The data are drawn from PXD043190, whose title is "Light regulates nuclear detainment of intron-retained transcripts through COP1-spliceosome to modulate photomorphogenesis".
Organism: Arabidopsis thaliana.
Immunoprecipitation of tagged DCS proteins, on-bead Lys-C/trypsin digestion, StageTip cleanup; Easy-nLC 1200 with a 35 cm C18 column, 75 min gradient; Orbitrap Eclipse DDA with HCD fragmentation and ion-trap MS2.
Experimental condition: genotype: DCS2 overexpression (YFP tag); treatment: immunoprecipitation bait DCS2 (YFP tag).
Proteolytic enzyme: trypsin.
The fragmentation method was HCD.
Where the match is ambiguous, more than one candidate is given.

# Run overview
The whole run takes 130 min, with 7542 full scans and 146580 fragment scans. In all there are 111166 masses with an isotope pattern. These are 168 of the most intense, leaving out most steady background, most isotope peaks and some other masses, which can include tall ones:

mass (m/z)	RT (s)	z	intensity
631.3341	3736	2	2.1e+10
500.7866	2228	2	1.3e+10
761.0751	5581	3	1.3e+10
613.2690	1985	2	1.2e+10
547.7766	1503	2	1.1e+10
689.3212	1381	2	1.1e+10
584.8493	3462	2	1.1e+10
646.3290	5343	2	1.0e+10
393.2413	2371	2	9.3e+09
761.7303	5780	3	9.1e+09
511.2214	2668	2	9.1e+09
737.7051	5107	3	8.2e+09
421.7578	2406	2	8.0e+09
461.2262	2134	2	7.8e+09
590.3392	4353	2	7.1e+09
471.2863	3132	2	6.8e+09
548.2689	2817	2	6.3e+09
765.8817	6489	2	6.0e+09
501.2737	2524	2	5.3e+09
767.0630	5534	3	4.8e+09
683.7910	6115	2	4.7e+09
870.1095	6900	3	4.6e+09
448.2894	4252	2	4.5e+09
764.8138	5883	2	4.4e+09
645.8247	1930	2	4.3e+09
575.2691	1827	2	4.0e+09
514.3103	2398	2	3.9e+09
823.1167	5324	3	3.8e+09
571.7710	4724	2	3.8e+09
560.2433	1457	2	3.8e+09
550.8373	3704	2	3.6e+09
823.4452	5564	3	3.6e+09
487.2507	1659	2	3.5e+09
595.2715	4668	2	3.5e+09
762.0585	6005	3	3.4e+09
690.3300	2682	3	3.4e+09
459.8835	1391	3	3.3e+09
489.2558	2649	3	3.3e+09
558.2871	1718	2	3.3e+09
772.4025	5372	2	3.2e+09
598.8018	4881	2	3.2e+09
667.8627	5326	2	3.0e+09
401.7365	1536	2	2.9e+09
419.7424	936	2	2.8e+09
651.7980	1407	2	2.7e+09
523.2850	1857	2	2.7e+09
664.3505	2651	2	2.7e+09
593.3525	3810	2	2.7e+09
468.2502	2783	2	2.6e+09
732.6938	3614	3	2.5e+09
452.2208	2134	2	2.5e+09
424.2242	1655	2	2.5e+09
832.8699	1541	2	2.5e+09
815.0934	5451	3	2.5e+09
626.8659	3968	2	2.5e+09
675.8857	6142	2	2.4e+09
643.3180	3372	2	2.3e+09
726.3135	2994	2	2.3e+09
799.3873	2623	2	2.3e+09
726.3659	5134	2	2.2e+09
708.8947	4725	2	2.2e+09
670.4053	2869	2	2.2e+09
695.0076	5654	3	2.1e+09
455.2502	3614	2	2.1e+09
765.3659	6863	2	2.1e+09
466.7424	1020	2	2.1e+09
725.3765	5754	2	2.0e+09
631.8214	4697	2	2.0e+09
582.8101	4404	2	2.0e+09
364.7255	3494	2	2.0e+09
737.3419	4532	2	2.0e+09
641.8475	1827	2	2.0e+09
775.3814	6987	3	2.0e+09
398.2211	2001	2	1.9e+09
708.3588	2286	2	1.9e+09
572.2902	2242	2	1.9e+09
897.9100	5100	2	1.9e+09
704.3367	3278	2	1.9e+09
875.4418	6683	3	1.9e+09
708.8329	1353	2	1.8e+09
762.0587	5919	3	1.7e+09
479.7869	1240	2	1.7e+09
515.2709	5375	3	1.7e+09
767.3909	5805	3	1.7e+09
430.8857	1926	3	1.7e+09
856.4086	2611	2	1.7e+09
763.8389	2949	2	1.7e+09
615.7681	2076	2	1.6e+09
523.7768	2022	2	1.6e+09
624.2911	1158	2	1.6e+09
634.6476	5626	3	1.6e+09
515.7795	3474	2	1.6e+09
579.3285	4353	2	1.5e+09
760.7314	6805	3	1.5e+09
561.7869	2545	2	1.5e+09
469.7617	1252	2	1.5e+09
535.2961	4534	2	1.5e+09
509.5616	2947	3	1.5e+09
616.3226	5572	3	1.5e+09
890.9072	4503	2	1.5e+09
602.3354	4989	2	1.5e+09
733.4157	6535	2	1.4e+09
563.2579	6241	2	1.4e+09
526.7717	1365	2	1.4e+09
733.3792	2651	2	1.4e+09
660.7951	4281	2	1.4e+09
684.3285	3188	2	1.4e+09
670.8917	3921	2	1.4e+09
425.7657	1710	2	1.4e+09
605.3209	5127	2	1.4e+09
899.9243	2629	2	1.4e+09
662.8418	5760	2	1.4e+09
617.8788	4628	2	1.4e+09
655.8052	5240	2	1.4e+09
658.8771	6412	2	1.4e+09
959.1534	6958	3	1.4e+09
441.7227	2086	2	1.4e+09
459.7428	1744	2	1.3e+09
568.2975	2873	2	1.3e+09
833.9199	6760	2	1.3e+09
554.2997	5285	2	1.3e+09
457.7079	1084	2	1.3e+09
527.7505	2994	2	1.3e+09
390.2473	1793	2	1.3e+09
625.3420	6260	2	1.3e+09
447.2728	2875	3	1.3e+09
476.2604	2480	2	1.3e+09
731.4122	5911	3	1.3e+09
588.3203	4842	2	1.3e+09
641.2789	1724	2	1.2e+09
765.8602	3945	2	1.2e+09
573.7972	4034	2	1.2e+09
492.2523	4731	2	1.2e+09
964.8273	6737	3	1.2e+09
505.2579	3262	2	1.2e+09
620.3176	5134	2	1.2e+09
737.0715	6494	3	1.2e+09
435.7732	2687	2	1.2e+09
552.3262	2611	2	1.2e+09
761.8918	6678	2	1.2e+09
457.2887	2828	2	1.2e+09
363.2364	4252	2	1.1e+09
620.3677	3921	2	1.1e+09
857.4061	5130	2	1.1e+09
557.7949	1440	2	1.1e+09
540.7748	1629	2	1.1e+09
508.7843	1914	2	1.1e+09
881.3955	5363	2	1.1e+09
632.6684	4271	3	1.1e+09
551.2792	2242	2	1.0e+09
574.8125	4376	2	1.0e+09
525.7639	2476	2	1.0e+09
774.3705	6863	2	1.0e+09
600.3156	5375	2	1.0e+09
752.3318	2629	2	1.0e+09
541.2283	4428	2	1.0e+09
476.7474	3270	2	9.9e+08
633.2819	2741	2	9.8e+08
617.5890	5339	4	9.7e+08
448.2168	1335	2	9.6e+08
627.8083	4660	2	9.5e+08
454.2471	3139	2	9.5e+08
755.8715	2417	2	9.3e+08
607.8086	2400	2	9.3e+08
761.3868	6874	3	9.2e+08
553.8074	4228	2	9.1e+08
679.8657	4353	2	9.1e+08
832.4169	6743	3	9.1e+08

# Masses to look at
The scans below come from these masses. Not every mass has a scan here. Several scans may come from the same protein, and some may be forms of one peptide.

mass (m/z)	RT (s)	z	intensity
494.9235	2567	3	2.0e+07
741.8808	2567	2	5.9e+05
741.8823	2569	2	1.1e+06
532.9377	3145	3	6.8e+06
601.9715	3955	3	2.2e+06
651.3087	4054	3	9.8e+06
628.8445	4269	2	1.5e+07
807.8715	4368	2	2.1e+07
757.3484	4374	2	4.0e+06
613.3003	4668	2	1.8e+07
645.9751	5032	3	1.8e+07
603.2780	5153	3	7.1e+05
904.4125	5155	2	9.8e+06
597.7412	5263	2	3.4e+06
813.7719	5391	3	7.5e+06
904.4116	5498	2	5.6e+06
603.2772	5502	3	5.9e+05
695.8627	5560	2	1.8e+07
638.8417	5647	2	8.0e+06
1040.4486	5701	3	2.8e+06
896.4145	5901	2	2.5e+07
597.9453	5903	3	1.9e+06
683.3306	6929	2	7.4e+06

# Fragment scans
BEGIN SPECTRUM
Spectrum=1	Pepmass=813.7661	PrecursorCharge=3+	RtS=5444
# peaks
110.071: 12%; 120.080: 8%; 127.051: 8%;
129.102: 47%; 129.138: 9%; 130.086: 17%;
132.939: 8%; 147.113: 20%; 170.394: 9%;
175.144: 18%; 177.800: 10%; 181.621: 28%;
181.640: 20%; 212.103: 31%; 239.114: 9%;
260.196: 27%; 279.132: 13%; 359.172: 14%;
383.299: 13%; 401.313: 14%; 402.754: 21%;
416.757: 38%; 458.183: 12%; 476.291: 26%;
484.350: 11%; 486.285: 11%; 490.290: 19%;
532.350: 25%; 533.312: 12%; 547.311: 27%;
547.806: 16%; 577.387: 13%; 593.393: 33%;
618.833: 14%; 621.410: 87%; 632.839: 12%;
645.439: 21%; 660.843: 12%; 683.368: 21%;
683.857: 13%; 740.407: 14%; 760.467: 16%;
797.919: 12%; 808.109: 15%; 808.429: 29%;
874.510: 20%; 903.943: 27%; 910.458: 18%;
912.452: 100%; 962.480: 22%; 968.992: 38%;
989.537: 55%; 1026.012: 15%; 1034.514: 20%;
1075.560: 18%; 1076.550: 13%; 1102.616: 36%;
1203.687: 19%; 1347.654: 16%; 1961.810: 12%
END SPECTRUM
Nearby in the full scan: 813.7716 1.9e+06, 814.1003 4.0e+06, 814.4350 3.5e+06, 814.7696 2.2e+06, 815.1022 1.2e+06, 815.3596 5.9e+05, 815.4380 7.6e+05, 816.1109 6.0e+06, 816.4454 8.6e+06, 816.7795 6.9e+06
Marked peaks: no assignments
First choice: not identified

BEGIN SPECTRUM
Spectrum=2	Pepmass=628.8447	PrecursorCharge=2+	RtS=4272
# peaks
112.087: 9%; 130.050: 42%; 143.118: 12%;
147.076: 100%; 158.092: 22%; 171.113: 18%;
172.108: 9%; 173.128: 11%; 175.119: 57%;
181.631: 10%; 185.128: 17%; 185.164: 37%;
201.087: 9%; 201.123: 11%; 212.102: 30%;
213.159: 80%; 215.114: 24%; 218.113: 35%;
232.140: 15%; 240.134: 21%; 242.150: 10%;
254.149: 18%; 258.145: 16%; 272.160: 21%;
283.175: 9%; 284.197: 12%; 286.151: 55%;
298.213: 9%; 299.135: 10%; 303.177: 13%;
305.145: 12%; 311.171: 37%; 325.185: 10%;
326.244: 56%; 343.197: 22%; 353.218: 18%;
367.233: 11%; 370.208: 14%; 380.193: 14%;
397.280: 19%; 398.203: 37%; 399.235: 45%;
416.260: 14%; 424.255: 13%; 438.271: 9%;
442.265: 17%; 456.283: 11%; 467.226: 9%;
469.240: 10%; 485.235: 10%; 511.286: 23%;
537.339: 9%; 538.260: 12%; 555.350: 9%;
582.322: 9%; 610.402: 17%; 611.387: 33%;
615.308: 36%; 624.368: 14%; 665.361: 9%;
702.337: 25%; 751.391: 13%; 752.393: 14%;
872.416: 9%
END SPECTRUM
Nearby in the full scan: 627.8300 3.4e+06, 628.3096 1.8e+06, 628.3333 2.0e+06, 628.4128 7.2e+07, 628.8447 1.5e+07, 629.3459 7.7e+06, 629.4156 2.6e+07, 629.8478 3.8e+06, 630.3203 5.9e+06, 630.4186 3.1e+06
Marked peaks: y1 = 147.076; y2 = 218.113; y3 = 305.145; y6 = 615.308; y7 = 702.337; b2 = 171.113; b3 = 258.145; b5 = 442.265; b6 = 555.350; y1-17 = 130.050; y2-17 = 201.087; b3-18 = 240.134; b4-18 = 353.218; b5-18 = 424.255; b6-18 = 537.339; b7-18 = 624.368; a2 = 143.118; int. ASI-18 = 254.149; int. ASI = 272.160; int. IAL = 298.213; int. SPN = 299.135; int. PNV = 311.171; int. ASIA = 343.197; int. SPNV = 398.203; int. PNVSA = 469.240
First choice: VASIALSPNVSAQ 99%

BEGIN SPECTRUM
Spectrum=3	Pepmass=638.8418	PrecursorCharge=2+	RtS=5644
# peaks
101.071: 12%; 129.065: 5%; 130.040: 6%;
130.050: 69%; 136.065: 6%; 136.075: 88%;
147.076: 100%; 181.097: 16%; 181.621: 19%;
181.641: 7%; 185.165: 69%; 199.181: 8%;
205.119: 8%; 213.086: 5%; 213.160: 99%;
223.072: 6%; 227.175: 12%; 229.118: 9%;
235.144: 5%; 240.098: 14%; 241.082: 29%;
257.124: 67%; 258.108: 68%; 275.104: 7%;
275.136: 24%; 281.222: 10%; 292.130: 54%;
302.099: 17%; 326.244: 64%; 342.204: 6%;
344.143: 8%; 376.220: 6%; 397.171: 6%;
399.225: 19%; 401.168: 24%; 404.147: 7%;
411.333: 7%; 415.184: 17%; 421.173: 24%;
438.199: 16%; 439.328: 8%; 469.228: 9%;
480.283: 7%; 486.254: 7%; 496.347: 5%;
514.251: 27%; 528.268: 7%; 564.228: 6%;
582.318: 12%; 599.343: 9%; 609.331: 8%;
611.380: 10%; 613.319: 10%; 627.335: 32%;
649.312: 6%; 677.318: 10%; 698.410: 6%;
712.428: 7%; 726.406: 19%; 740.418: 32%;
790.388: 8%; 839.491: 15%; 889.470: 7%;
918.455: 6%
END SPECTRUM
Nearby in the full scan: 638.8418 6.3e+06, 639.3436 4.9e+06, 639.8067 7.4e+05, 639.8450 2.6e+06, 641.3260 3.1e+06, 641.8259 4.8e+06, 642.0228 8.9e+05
Marked peaks: y1 = 147.076; y2 = 275.136; y3 = 438.199; b2 = 213.160; b3 = 326.244; b4 = 439.328; b5 = 496.347; b6 = 611.380; b7 = 740.418; b8 = 839.491; y1-18 = 129.065; y1-17 = 130.050; y2-18 = 257.124; y2-17 = 258.108; y3-17 = 421.173; a2 = 185.165; a4 = 411.333; a7 = 712.428; int. LL-28 = 199.181; int. LL = 227.175; int. EV = 229.118; int. YQ = 292.130; int. GDE = 302.099; int. DEV = 344.143; int. LLGD = 399.225; int. GDEV = 401.168; int. LGDE = 415.184; Imm-Q = 101.071; Imm-Y = 136.075
First choice: LVLLGDEVYQQ 99%

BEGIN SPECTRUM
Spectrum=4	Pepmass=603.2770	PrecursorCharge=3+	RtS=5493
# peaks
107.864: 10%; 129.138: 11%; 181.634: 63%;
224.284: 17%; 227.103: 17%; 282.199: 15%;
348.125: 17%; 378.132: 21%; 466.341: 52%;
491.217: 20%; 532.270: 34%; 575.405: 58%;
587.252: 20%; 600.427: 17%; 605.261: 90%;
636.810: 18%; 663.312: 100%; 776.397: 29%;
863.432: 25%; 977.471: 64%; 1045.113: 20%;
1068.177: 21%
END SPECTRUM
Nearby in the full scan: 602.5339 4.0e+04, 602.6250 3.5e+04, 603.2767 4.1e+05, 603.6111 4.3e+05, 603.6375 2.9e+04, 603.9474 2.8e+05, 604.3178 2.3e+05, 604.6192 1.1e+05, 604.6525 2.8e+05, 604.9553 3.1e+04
Marked peaks: y4 = 532.270; y5 = 663.312; y6 = 776.397; y7 = 863.432; y8 = 977.471; b3 = 378.132; b4 = 491.217; b5 = 605.261; b5-18 = 587.252; int. PE = 227.103
First choice: TM[Oxidation]EINPENSIMDELR 99%

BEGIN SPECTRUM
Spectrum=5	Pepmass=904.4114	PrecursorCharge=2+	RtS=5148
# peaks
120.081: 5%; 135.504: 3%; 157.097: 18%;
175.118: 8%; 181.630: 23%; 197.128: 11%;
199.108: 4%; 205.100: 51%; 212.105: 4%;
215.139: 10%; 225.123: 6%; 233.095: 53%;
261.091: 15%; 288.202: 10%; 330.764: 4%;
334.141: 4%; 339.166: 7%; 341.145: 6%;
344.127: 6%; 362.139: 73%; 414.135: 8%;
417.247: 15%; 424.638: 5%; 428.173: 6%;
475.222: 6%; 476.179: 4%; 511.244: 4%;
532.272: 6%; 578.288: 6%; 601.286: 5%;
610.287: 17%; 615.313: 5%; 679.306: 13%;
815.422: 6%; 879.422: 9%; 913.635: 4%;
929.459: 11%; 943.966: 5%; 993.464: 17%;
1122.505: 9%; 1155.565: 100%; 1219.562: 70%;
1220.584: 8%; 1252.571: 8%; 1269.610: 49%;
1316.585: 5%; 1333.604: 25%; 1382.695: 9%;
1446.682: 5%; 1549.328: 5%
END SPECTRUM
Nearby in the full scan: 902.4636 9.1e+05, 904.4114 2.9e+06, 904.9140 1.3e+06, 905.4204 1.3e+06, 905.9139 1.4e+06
Marked peaks: y1 = 175.118; y2 = 288.202; y3 = 417.247; y4 = 532.272; y5 = 679.306; y7 = 879.422; y8 = 993.464; y9 = 1122.505; y10 = 1219.562; y10(2+) = 610.287; y11 = 1333.604; y12 = 1446.682; b2 = 233.095; b3 = 362.139; b4 = 475.222; y5-64 = 615.313; y7-64 = 815.422; y10-64 = 1155.565; y10-64(2+) = 578.288; y11-64 = 1269.610; y11-17 = 1316.585; y12-64 = 1382.695; b3-18 = 344.127; a2 = 205.100; a3 = 334.141; int. ME = 261.091; int. NPE = 341.145
First choice: TMEINPENSIM[Oxidation]DELR 99%

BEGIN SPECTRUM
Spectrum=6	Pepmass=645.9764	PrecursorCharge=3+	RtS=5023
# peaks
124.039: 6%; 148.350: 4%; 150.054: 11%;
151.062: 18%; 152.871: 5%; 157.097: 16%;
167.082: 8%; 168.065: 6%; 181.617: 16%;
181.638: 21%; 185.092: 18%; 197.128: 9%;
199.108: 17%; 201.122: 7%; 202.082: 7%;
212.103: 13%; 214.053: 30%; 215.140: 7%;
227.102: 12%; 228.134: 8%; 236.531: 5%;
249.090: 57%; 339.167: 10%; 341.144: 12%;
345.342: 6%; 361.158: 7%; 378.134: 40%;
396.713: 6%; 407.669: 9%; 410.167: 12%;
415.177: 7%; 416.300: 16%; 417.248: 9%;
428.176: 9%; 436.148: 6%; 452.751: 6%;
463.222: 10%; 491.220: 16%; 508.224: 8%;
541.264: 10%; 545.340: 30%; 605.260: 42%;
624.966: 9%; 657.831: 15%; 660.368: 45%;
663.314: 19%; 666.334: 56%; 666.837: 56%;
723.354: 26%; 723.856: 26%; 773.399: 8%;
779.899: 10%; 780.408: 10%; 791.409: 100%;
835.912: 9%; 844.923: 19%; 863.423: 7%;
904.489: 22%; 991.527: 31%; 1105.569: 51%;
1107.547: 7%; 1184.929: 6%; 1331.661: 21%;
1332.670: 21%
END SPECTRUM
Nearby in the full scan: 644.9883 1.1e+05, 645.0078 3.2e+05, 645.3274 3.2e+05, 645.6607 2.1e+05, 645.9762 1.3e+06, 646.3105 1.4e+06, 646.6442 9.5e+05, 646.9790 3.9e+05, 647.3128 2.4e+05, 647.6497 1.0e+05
Against scan 4, the neutral mass is about 128.10 Da heavier. Recurring here: scan 4's b3, b4 and b5. Moved by the same mass: scan 4's y4 to 660.368 (y5 here), y5 to 791.409 (y6 here), y6 to 904.489 (y7 here), y7 to 991.527 (y8 here), y8 to 1105.569 (y9 here).
Marked peaks: y3 = 416.300; y4 = 545.340; y5 = 660.368; y6 = 791.409; y7 = 904.489; y7(2+) = 452.751; y8 = 991.527; y9 = 1105.569; y11 = 1331.661; y11(2+) = 666.334; y12(2+) = 723.354; y13(2+) = 779.899; b2 = 249.090; b3 = 378.134; b4 = 491.220; b5 = 605.260; y6-18 = 773.399; y11-17(2+) = 657.831; y14-17(2+) = 835.912; b2-64 = 185.092; b5-64 = 541.264; a4 = 463.222; int. PE-28 = 199.108; int. SI = 201.122; int. NS = 202.082; int. NP = 212.103; int. PE = 227.102; int. IN = 228.134; int. NPE = 341.144; int. PENS = 428.176; y11(2+)+i = 666.837; y12(2+)+i = 723.856; y13(2+)+i = 780.408; y11+i = 1332.670
First choice: TM[Oxidation]EINPENSIMDELRK 99%

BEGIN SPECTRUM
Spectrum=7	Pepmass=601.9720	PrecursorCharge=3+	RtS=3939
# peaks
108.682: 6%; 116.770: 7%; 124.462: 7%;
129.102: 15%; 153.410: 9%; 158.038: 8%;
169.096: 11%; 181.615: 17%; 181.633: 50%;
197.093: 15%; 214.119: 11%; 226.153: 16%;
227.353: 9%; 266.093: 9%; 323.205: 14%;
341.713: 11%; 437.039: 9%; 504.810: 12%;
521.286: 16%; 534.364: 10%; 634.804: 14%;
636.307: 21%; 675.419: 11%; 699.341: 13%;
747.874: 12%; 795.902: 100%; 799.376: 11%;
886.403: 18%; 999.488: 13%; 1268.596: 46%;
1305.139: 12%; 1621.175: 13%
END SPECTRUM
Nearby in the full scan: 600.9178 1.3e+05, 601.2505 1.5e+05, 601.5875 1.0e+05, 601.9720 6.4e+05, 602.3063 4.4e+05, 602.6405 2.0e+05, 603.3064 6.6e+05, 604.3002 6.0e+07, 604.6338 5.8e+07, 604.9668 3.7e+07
Marked peaks: y4 = 521.286; y5 = 636.307; y6 = 799.376; y7 = 886.403; y8 = 999.488; y11 = 1268.596; y11(2+) = 634.804; y14(2+) = 795.902; b2 = 214.119; b2-17 = 197.093
First choice: VNPPKPGDISYDQFAR 90%

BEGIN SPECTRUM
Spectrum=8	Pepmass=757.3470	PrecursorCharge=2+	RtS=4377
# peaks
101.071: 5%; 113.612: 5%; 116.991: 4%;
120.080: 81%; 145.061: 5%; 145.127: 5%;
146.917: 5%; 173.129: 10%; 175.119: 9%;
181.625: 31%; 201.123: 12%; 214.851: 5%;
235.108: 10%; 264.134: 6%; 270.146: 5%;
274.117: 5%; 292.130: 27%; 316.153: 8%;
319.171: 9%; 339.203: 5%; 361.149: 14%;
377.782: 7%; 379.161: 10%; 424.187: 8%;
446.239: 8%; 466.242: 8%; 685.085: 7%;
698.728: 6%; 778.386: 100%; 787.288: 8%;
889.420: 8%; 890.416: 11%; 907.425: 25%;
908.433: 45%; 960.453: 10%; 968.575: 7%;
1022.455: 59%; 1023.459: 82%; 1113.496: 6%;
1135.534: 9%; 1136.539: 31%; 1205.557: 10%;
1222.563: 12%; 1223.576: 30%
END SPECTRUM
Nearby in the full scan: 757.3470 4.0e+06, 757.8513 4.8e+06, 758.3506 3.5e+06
Marked peaks: y1 = 175.119; y3 = 319.171; y4 = 466.242; y7 = 778.386; y8 = 907.425; y9 = 1022.455; y10 = 1135.534; y11 = 1222.563; b2 = 145.061; b3 = 292.130; b4 = 379.161; y8-18 = 889.420; y11-17 = 1205.557; b3-18 = 274.117; b4-18 = 361.149; a3 = 264.134; int. SL-28 = 173.129; int. SL = 201.123; int. FS = 235.108; int. SLD = 316.153; Imm-F = 120.080
First choice: SGFSLDEPNTFGSR 99%

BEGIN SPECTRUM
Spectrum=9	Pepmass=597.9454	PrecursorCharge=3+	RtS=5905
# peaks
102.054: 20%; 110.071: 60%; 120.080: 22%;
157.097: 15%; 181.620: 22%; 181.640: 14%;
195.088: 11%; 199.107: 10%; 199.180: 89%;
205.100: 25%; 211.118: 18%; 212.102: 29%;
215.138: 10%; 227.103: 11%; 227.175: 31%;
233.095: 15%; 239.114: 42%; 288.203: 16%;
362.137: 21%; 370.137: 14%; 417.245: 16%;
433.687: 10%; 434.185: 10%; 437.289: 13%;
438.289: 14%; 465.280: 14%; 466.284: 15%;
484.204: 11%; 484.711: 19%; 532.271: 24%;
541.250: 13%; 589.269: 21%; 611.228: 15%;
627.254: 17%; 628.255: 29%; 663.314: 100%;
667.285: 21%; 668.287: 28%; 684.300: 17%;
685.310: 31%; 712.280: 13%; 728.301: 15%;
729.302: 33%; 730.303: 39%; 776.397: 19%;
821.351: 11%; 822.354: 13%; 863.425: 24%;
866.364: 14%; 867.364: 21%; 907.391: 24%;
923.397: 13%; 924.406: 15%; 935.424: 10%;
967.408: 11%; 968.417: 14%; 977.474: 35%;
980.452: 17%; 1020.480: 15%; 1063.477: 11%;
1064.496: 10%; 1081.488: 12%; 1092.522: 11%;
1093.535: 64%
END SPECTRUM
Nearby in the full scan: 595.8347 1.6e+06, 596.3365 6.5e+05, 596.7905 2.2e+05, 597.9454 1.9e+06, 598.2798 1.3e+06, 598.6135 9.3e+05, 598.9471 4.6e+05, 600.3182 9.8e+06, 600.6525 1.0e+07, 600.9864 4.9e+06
Relative to scan 5, the neutral mass is about 15.99 Da lighter. Recurring here: scan 5's b2, b3, y2, y3 and y4. Shifted by that mass: scan 5's y5 to 663.314, y7 to 863.425, y8 to 977.474.
Marked peaks: y2 = 288.203; y3 = 417.245; y4 = 532.271; y5 = 663.314; y6 = 776.397; y7 = 863.425; y8 = 977.474; b2 = 233.095; b3 = 362.137; b5 = 589.269; a2 = 205.100; Imm-E = 102.054
First choice: TMEINPENSIMDELR 99%

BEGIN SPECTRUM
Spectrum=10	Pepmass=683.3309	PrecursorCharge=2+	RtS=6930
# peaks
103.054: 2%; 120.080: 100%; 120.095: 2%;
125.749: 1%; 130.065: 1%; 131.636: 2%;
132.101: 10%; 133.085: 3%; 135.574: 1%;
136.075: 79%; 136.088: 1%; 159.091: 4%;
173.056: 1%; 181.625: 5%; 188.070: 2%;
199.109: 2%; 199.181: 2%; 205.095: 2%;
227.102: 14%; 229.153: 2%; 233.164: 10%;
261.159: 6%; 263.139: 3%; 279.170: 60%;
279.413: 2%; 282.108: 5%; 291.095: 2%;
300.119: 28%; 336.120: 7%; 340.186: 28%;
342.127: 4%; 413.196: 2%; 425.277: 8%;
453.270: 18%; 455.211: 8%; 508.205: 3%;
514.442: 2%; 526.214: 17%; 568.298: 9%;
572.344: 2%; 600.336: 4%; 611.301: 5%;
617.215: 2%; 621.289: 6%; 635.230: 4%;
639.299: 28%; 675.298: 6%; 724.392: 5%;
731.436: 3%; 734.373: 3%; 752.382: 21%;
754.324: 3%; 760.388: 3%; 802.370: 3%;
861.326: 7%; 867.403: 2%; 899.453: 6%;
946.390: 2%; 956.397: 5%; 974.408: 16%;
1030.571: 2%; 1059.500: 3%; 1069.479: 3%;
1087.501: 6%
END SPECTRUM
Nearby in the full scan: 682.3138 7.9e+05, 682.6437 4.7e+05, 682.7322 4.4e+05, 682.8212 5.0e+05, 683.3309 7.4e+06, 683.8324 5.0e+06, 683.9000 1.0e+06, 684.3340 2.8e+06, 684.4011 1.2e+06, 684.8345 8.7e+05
Marked peaks: y1 = 132.101; y2 = 279.170; y6 = 731.436; b2 = 173.056; b3 = 336.120; b6 = 635.230; b8 = 861.326; b9 = 974.408; b10 = 1087.501; y2-18 = 261.159; b6-18 = 617.215; b9-18 = 956.397; b10-18 = 1069.479; a10 = 1059.500; int. PE-28 = 199.109; int. PE = 227.102; int. PSD-18 = 282.108; int. PSD = 300.119; int. PEL = 340.186; int. DPE = 342.127; int. PELI = 453.270; int. DPEL = 455.211; int. PSDPE = 526.214; int. PELIF = 600.336; int. PSDPEL = 639.299; Imm-F = 120.080; Imm-Y = 136.075
First choice: DGYPSDPELIFL 99%

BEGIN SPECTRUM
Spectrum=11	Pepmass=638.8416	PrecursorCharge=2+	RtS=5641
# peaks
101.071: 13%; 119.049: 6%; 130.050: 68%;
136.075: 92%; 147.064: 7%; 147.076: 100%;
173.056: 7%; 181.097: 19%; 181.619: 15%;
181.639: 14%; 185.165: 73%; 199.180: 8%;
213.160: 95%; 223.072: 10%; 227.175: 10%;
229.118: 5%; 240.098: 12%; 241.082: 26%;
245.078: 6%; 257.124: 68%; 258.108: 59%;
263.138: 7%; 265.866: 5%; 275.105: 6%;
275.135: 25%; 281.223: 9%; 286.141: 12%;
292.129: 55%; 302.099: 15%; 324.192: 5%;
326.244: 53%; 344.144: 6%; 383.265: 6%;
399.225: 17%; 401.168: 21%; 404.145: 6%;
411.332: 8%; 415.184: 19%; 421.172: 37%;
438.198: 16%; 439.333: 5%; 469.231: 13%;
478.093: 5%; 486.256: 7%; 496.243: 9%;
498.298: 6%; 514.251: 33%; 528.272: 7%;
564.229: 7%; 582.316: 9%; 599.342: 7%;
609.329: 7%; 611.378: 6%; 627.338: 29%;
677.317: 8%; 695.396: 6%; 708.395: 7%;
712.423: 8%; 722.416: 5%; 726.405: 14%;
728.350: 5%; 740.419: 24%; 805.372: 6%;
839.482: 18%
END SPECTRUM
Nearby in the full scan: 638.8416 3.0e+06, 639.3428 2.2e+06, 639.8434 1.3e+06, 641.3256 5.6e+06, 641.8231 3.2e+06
Same precursor as scan 3 and at about the same time. Shared peaks include scan 3's b3, b4, b6, b7, b8, y1, y2 and y3.
Marked peaks: y1 = 147.076; y2 = 275.135; y3 = 438.198; b2 = 213.160; b3 = 326.244; b4 = 439.333; b6 = 611.378; b7 = 740.419; b8 = 839.482; y1-17 = 130.050; y2-18 = 257.124; y2-17 = 258.108; y3-17 = 421.172; b7-18 = 722.416; a2 = 185.165; a4 = 411.332; a7 = 712.423; int. GD = 173.056; int. LL-28 = 199.180; int. LL = 227.175; int. EV = 229.118; int. DE = 245.078; int. VY = 263.138; int. LGD = 286.141; int. YQ = 292.129; int. GDE = 302.099; int. DEV = 344.144; int. VLLG = 383.265; int. LLGD = 399.225; int. GDEV = 401.168; int. LGDE = 415.184; Imm-Q = 101.071; Imm-Y = 136.075
First choice: LVLLGDEVYQQ 99%

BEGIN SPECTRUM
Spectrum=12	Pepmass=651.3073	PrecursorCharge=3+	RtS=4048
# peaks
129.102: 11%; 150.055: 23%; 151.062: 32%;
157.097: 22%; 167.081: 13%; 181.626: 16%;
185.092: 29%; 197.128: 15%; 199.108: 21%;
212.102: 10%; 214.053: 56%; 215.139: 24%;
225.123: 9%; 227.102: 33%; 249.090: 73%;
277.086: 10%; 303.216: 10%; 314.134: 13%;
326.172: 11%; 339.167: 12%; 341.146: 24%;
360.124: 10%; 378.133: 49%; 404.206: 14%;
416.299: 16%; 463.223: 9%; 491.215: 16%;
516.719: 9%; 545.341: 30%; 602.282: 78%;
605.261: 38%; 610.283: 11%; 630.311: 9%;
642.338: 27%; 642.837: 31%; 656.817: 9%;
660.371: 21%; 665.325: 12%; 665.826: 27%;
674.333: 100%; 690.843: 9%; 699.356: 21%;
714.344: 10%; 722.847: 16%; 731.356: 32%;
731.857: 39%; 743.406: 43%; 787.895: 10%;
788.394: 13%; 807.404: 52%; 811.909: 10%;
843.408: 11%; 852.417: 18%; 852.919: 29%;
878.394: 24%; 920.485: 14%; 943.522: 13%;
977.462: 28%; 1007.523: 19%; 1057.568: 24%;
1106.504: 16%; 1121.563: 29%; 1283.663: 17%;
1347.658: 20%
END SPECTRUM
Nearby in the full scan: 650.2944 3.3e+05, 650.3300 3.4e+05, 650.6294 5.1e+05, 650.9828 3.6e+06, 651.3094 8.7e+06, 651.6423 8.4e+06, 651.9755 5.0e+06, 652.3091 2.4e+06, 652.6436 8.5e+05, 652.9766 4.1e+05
Relative to scan 6, this peptide measures about 15.99 Da heavier. Shared peaks include scan 6's b2, b3, b4, b5, y3, y4 and y5. Shifted by that mass: scan 6's y6 to 807.404, y7 to 920.485, y8 to 1007.523, y9 to 1121.563, y11 to 1347.658.
Marked peaks: y2 = 303.216; y3 = 416.299; y4 = 545.341; y5 = 660.371; y6 = 807.404; y6(2+) = 404.206; y7 = 920.485; y8 = 1007.523; y9 = 1121.563; y11 = 1347.658; y11(2+) = 674.333; y12(2+) = 731.356; y13(2+) = 787.895; y14(2+) = 852.417; b2 = 249.090; b3 = 378.133; b4 = 491.215; b5 = 605.261; y1-18 = 129.102; y6-64 = 743.406; y8-64 = 943.522; y9-64 = 1057.568; y11-64 = 1283.663; y11-64(2+) = 642.338; y11-18(2+) = 665.325; y11-17(2+) = 665.826; y12-64(2+) = 699.356; y12-17(2+) = 722.847; y14-18(2+) = 843.408; b2-64 = 185.092; b3-64 = 314.134; b3-18 = 360.124; a4 = 463.223; int. PE-28 = 199.108; int. NP = 212.102; int. PE = 227.102; int. M[Oxidation]E = 277.086; int. NPE = 341.146; y11-64(2+)+i = 642.837; y12(2+)+i = 731.857; y13(2+)+i = 788.394; y14(2+)+i = 852.919
First choice: TM[Oxidation]EINPENSIM[Oxidation]DELRK 99%

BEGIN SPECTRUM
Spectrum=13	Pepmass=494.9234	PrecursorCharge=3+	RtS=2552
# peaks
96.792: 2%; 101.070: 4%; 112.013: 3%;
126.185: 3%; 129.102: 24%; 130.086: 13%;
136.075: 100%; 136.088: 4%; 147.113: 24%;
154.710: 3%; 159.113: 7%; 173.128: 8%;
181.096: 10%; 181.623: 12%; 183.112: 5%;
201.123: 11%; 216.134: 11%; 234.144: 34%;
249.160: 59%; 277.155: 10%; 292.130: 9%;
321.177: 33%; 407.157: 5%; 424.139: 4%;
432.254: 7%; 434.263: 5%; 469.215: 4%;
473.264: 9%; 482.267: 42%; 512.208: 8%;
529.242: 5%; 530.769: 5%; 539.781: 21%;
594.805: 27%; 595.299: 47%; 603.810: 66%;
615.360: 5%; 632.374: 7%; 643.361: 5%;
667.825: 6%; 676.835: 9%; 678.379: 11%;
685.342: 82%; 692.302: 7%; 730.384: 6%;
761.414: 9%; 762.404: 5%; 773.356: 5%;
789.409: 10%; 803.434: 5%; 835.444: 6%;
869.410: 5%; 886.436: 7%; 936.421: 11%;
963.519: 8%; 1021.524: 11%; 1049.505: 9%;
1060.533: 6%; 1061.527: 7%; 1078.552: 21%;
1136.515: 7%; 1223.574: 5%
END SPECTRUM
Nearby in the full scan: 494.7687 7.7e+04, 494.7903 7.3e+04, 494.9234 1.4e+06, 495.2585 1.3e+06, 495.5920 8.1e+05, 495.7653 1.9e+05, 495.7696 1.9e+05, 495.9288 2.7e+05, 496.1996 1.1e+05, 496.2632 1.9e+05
Marked peaks: y1 = 147.113; y2 = 234.144; y3 = 321.177; y4 = 434.263; y6 = 678.379; y8 = 963.519; y8(2+) = 482.267; y9 = 1078.552; y9(2+) = 539.781; y10(2+) = 603.810; y11(2+) = 685.342; b2 = 277.155; b8 = 1049.505; y1-18 = 129.102; y1-17 = 130.086; y2-18 = 216.134; y8-18(2+) = 473.264; y9-18 = 1060.533; y9-17 = 1061.527; y10-18(2+) = 594.805; y10-17(2+) = 595.299; y11-17(2+) = 676.835; a2 = 249.160; int. IS-28 = 173.128; int. IS-18 = 183.112; int. IS = 201.123; int. YQ = 292.130; int. YQD = 407.157; Imm-Q = 101.070; Imm-Y = 136.075
First choice: IYQDERPFISSK 99%

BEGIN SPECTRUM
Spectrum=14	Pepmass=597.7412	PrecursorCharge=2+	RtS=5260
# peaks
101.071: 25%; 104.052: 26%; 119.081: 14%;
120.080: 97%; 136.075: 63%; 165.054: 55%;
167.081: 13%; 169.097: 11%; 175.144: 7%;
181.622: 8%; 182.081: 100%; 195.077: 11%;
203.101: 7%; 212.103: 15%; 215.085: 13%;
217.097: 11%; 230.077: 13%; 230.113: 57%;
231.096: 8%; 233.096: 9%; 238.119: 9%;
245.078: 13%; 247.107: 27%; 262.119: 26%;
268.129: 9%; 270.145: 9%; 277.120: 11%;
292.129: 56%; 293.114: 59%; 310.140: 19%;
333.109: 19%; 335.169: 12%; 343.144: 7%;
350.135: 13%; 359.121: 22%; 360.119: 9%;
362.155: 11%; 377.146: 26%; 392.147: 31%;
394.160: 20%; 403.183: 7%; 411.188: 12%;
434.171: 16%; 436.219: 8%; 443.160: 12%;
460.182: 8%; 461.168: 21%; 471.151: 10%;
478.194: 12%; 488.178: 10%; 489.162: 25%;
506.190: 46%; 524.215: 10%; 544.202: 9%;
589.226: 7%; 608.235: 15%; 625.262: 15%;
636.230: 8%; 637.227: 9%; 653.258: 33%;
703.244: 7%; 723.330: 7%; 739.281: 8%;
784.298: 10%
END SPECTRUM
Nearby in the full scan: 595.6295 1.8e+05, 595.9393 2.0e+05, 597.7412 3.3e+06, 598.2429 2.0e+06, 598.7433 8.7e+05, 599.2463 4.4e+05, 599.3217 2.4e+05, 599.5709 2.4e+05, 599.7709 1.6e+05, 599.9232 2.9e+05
Marked peaks: y1 = 182.081; y2 = 310.140; y3 = 411.188; b2 = 262.119; b3 = 377.146; b4 = 506.190; b5 = 653.258; b6 = 784.298; y2-18 = 292.129; y2-17 = 293.114; y3-17 = 394.160; y4-18 = 524.215; b3-17 = 360.119; b4-18 = 488.178; b4-17 = 489.162; b5-17 = 636.230; a4 = 478.194; a5 = 625.262; precursor-17(2+) = 589.226; int. TQ-18 = 212.103; int. MT-18 = 215.085; int. ND = 230.077; int. TQ = 230.113; int. MT = 233.096; int. DE = 245.078; int. EF = 277.120; int. NDE = 359.121; int. DEF = 392.147; Imm-Q = 101.071; Imm-M = 104.052; Imm-F = 120.080; Imm-Y = 136.075
First choice: FNDEFMTQY 98%

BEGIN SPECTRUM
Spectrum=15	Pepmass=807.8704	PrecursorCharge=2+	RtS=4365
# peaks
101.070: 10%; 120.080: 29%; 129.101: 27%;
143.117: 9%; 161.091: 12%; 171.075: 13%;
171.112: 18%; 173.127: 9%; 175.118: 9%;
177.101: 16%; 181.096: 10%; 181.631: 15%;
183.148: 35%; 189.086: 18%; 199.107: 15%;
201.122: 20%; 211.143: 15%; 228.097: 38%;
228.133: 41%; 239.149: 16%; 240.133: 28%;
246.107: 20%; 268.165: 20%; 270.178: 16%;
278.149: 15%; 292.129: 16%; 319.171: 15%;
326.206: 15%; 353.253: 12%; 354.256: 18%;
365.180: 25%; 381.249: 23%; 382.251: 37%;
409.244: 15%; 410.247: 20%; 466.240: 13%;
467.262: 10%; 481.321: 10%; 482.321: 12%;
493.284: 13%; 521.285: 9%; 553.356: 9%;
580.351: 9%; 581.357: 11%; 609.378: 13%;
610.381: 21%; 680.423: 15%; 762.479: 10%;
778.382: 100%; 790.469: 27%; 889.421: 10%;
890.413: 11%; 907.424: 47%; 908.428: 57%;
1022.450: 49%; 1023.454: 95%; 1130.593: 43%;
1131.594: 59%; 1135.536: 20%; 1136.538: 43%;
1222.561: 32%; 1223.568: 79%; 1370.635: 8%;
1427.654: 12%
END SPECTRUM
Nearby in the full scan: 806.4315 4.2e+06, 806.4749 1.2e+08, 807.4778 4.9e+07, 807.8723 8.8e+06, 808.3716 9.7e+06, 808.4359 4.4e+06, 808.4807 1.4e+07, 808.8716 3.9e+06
Against scan 8, the neutral mass is about 101.05 Da heavier. Shared peaks include scan 8's y1, y3, y4, y7, y8, y9, y10 and y11. Shifted by that mass: scan 8's b2 to 246.107 (b3 here).
Marked peaks: y1 = 175.118; y3 = 319.171; y4 = 466.240; y7 = 778.382; y8 = 907.424; y9 = 1022.450; y10 = 1135.536; y11 = 1222.561; b2 = 189.086; b3 = 246.107; y8-18 = 889.421; b2-18 = 171.075; b3-18 = 228.097; a2 = 161.091; int. SGF = 292.129; Imm-F = 120.080
First choice: TSGFSLDEPNTFGSR 99%

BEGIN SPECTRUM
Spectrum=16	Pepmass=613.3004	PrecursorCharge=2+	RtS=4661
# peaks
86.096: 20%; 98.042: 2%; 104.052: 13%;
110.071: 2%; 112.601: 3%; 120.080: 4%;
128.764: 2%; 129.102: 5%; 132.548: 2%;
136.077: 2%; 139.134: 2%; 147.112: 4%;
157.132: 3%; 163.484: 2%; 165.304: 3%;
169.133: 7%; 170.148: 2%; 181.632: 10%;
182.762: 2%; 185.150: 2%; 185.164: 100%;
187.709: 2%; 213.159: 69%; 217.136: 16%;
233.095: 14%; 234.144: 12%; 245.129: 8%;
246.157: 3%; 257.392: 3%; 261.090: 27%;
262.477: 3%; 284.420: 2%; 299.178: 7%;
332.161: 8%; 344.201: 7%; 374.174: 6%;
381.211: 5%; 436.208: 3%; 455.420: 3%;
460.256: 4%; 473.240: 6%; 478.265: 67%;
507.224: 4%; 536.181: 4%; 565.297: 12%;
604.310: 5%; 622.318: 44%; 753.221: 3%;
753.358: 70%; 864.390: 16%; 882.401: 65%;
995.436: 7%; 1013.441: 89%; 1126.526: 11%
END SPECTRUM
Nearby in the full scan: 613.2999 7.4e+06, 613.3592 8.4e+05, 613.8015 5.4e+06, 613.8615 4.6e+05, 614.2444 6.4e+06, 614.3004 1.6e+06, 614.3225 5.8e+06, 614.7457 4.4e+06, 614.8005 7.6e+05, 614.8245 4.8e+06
Marked peaks: y1 = 147.112; y2 = 234.144; y3 = 381.211; y4 = 478.265; y5 = 565.297; y6 = 622.318; y7 = 753.358; y8 = 882.401; y9 = 1013.441; y9(2+) = 507.224; y10 = 1126.526; b2 = 213.159; b3 = 344.201; b4 = 473.240; y1-18 = 129.102; y4-18 = 460.256; y6-18 = 604.310; y8-18 = 864.390; y9-18 = 995.436; a2 = 185.164; int. LM-28 = 217.136; int. ME-28 = 233.095; int. LM = 245.129; int. ME = 261.090; int. SPF = 332.161; int. LME = 374.174; Imm-L/I = 86.096; Imm-M = 104.052; Imm-F = 120.080
First choice: VLMEMGSPFSK 99%

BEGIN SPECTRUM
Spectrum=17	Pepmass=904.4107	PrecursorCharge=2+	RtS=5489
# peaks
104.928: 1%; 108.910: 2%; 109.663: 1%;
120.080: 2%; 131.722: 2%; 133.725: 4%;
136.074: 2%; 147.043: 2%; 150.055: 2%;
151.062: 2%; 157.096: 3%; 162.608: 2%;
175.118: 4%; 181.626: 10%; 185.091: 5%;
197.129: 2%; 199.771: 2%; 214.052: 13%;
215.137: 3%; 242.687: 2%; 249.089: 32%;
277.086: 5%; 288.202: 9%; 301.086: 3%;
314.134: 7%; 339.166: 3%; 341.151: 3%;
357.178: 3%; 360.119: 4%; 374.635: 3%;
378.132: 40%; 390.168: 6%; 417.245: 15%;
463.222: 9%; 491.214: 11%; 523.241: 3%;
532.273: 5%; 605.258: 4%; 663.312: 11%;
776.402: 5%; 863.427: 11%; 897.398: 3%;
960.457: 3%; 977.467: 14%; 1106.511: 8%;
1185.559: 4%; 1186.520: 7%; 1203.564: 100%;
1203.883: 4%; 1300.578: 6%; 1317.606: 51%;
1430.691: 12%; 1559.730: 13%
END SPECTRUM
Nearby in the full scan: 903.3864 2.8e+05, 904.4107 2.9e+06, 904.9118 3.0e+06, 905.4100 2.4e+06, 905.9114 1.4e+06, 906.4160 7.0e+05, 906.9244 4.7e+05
The same precursor as scan 5, but 6 min later. A modification may sit on another residue here, which would move the fragments between the two sites. The peaks in common include scan 5's y1, y2, y3 and y4.
Marked peaks: y1 = 175.118; y2 = 288.202; y3 = 417.245; y4 = 532.273; y5 = 663.312; y6 = 776.402; y7 = 863.427; y8 = 977.467; y9 = 1106.511; y10 = 1203.564; y11 = 1317.606; y12 = 1430.691; y13 = 1559.730; b2 = 249.089; b3 = 378.132; b4 = 491.214; b5 = 605.258; y10-18 = 1185.559; y11-17 = 1300.578; b2-64 = 185.091; b3-64 = 314.134; b3-18 = 360.119; a4 = 463.222; int. M[Oxidation]E = 277.086; int. EIN-18 = 339.166; int. EIN = 357.178; int. M[Oxidation]EI = 390.168
First choice: TM[Oxidation]EINPENSIMDELR 99%

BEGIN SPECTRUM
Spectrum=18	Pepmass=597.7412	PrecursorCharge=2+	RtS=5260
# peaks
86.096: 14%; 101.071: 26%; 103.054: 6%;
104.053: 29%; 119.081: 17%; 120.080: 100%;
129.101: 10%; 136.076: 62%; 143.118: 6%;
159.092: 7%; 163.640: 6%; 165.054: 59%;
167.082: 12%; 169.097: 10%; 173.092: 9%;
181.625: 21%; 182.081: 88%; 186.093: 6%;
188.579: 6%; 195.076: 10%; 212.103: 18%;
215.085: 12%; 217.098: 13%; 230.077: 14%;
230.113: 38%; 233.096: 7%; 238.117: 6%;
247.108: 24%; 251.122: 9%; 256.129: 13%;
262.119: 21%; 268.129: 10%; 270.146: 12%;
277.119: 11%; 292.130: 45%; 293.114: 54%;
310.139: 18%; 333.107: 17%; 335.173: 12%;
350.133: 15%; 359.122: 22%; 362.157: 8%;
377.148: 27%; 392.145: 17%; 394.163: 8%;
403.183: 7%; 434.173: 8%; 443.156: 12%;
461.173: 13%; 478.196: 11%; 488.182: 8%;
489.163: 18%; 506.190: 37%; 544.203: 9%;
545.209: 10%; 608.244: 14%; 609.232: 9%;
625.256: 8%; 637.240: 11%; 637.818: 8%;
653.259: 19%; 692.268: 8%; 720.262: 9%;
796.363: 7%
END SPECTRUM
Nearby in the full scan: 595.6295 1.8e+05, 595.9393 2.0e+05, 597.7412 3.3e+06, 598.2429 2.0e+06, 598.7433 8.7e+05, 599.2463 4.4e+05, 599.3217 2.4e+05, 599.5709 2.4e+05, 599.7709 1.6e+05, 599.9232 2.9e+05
The same precursor as scan 14 and at about the same time. The peaks in common include scan 14's b2, b3, b4, b5, y1 and y2.
Marked peaks: y1 = 182.081; y2 = 310.139; b2 = 262.119; b3 = 377.148; b4 = 506.190; b5 = 653.259; y2-18 = 292.130; y2-17 = 293.114; y3-17 = 394.163; b4-18 = 488.182; b4-17 = 489.163; a4 = 478.196; int. TQ-18 = 212.103; int. MT-18 = 215.085; int. ND = 230.077; int. TQ = 230.113; int. MT = 233.096; int. EF = 277.119; int. NDE = 359.122; int. DEF = 392.145; Imm-Q = 101.071; Imm-M = 104.053; Imm-F = 120.080; Imm-Y = 136.076
First choice: FNDEFMTQY 99%

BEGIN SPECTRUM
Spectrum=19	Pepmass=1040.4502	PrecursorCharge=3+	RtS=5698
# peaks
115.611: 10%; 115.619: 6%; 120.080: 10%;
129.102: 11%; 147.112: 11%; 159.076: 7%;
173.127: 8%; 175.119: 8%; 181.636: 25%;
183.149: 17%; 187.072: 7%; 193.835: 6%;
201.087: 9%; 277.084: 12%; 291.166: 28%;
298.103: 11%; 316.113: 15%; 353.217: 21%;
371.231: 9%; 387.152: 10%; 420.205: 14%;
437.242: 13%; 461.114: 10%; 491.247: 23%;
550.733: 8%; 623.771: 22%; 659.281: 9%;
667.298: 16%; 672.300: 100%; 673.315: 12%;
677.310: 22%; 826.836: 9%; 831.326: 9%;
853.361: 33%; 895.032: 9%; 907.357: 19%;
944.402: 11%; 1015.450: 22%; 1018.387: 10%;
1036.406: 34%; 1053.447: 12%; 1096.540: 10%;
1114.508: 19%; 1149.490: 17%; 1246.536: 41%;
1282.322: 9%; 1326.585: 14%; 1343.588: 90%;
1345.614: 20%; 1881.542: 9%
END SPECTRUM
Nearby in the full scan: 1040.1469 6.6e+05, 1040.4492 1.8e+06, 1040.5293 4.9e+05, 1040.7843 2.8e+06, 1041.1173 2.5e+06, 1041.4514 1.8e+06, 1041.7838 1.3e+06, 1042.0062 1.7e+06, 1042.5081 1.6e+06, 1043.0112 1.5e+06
Marked peaks: y1 = 147.112; y3 = 291.166; y4 = 420.205; y5 = 491.247; y7 = 677.310; y9 = 907.357; y10 = 1036.406; y11 = 1149.490; y12 = 1246.536; y12(2+) = 623.771; y13 = 1343.588; y13(2+) = 672.300; b4 = 371.231; b9 = 944.402; b10 = 1015.450; b11 = 1114.508; y1-18 = 129.102; y10-18 = 1018.387; y13-17 = 1326.585; b4-18 = 353.217; int. DA-28 = 159.076; int. DA = 187.072; int. EA = 201.087; int. EM[Oxidation] = 277.084; int. EAD-18 = 298.103; int. EAD = 316.113; int. EADA = 387.152; int. DDDD = 461.114
First choice: LGLSIDDDDAVEADAEM[Oxidation]PPLEDDADAEGSK 90%

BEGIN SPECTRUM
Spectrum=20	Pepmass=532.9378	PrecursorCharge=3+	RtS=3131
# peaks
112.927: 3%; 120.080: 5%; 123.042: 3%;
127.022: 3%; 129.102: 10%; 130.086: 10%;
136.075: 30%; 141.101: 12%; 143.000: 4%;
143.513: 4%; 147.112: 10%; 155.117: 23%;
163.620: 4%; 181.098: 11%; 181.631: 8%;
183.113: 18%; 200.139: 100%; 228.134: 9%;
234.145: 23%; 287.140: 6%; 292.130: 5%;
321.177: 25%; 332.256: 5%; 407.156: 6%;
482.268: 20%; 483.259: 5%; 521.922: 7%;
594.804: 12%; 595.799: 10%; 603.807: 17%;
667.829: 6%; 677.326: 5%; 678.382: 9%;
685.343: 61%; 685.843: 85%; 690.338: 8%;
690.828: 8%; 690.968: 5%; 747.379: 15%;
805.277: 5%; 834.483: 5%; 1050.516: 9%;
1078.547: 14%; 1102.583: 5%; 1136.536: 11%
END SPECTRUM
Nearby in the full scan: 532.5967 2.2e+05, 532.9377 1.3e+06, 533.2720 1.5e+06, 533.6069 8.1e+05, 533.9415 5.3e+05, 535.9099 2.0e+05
Relative to scan 13, the neutral mass is about 114.04 Da heavier. The peaks in common include scan 13's y1, y2, y3, y6, y8(2+), y9, y10(2+) and y11(2+).
Marked peaks: y1 = 147.112; y2 = 234.145; y3 = 321.177; y6 = 678.382; y7 = 834.483; y8(2+) = 482.268; y9 = 1078.547; y10(2+) = 603.807; y11(2+) = 685.343; b2 = 228.134; y1-18 = 129.102; y1-17 = 130.086; y10-18(2+) = 594.804; a2 = 200.139; int. YQ = 292.130; int. YQD = 407.156; Imm-F = 120.080; Imm-Y = 136.075; y11(2+)+i = 685.843
First choice: NIYQDERPFISSK 99%

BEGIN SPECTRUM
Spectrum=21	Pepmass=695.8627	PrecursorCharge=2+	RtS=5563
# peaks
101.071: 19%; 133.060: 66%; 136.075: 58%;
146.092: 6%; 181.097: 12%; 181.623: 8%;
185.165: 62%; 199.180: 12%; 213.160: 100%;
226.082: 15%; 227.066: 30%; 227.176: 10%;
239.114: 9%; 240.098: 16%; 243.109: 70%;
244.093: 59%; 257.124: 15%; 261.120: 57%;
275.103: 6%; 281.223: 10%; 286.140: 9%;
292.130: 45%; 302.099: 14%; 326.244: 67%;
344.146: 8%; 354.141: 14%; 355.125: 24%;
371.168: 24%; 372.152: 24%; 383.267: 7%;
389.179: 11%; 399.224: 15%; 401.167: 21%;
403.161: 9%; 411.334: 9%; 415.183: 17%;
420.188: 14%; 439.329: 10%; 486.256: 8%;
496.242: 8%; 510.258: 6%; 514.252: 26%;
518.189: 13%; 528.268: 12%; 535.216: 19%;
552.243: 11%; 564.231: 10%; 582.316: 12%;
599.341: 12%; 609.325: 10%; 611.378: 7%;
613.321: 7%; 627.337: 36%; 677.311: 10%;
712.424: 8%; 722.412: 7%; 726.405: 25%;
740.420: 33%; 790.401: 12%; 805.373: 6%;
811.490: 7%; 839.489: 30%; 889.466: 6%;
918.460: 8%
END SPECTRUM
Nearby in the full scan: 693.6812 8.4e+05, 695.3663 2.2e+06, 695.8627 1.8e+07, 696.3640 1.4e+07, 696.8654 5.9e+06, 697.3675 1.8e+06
Compared with scan 3, this peptide measures about 114.04 Da heavier. Shared peaks include scan 3's b2, b3, b4, b6, b7 and b8. Moved by the same mass: scan 3's y1 to 261.120 (y2 here), y2 to 389.179 (y3 here), y3 to 552.243 (y4 here).
Marked peaks: y1 = 133.060; y2 = 261.120; y3 = 389.179; y4 = 552.243; b2 = 213.160; b3 = 326.244; b4 = 439.329; b6 = 611.378; b7 = 740.420; b8 = 839.489; y2-18 = 243.109; y2-17 = 244.093; y3-18 = 371.168; y3-17 = 372.152; y4-17 = 535.216; b7-18 = 722.412; a2 = 185.165; a4 = 411.334; a7 = 712.424; a8 = 811.490; int. LL-28 = 199.180; int. LL = 227.176; int. QQ = 257.124; int. LGD = 286.140; int. YQ = 292.130; int. GDE = 302.099; int. DEV = 344.146; int. VLLG = 383.267; int. LLGD = 399.224; int. GDEV = 401.167; int. LGDE = 415.183; int. YQQ = 420.188; Imm-Q = 101.071; Imm-Y = 136.075
First choice: LVLLGDEVYQQN 99%

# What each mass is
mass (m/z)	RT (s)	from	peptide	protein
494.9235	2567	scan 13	IYQDERPFISSK	GGAT1 (or a close relative)
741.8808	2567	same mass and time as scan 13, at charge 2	IYQDERPFISSK	GGAT1 (or a close relative)
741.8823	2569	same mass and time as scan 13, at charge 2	IYQDERPFISSK	GGAT1 (or a close relative)
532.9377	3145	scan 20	NIYQDERPFISSK	GGAT1 (or a close relative)
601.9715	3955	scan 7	VNPPKPGDISYDQFAR	GGAT1
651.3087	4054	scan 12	TM[Oxidation]EINPENSIM[Oxidation]DELRK	HSP90-2 (or a close relative)
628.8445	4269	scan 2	VASIALSPNVSAQ	GGAT1 (or a close relative)
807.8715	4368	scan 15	TSGFSLDEPNTFGSR	HSP90-2 (or a close relative)
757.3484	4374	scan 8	SGFSLDEPNTFGSR	HSP90-2 (or a close relative)
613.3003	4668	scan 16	VLMEMGSPFSK	GGAT1
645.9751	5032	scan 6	TM[Oxidation]EINPENSIMDELRK	HSP90-2 (or a close relative)
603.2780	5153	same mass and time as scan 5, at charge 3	TMEINPENSIM[Oxidation]DELR	HSP90-2 (or a close relative)
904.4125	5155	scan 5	TMEINPENSIM[Oxidation]DELR	HSP90-2 (or a close relative)
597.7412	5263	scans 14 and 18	FNDEFMTQY	GGAT1
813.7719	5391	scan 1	unassigned	-
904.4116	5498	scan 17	TM[Oxidation]EINPENSIMDELR	HSP90-2 (or a close relative)
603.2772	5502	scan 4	TM[Oxidation]EINPENSIMDELR	HSP90-2 (or a close relative)
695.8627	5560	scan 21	LVLLGDEVYQQN	GGAT1 (or a close relative)
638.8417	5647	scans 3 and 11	LVLLGDEVYQQ	GGAT1 (or a close relative)
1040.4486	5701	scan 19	LGLSIDDDDAVEADAEM[Oxidation]PPLEDDADAEGSK	HSP90-2
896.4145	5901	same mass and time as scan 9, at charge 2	TMEINPENSIMDELR	HSP90-2 (or a close relative)
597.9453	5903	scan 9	TMEINPENSIMDELR	HSP90-2 (or a close relative)
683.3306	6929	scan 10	DGYPSDPELIFL	GGAT1 (or a close relative)

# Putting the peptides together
- Scans 2, 3, 7, 10, 11, 13, 14, 16, 18, 20 and 21: 9 peptides of Glutamate--glyoxylate aminotransferase 1 (GGAT1, Q9LR30). These scans cover residues 124-135, 244-267, 269-279, 320-332, 339-354 and 464-472 of its 481 residues. 6 of the peptides could also come from a close relative.
- Scans 4, 5, 6, 8, 9, 12, 15, 17 and 19: 5 peptides of Heat shock protein 90-2 (HSP90-2, P55737). These scans cover residues 604-619, 644-658 and 665-694 of its 699 residues. 4 of the peptides could also come from a close relative.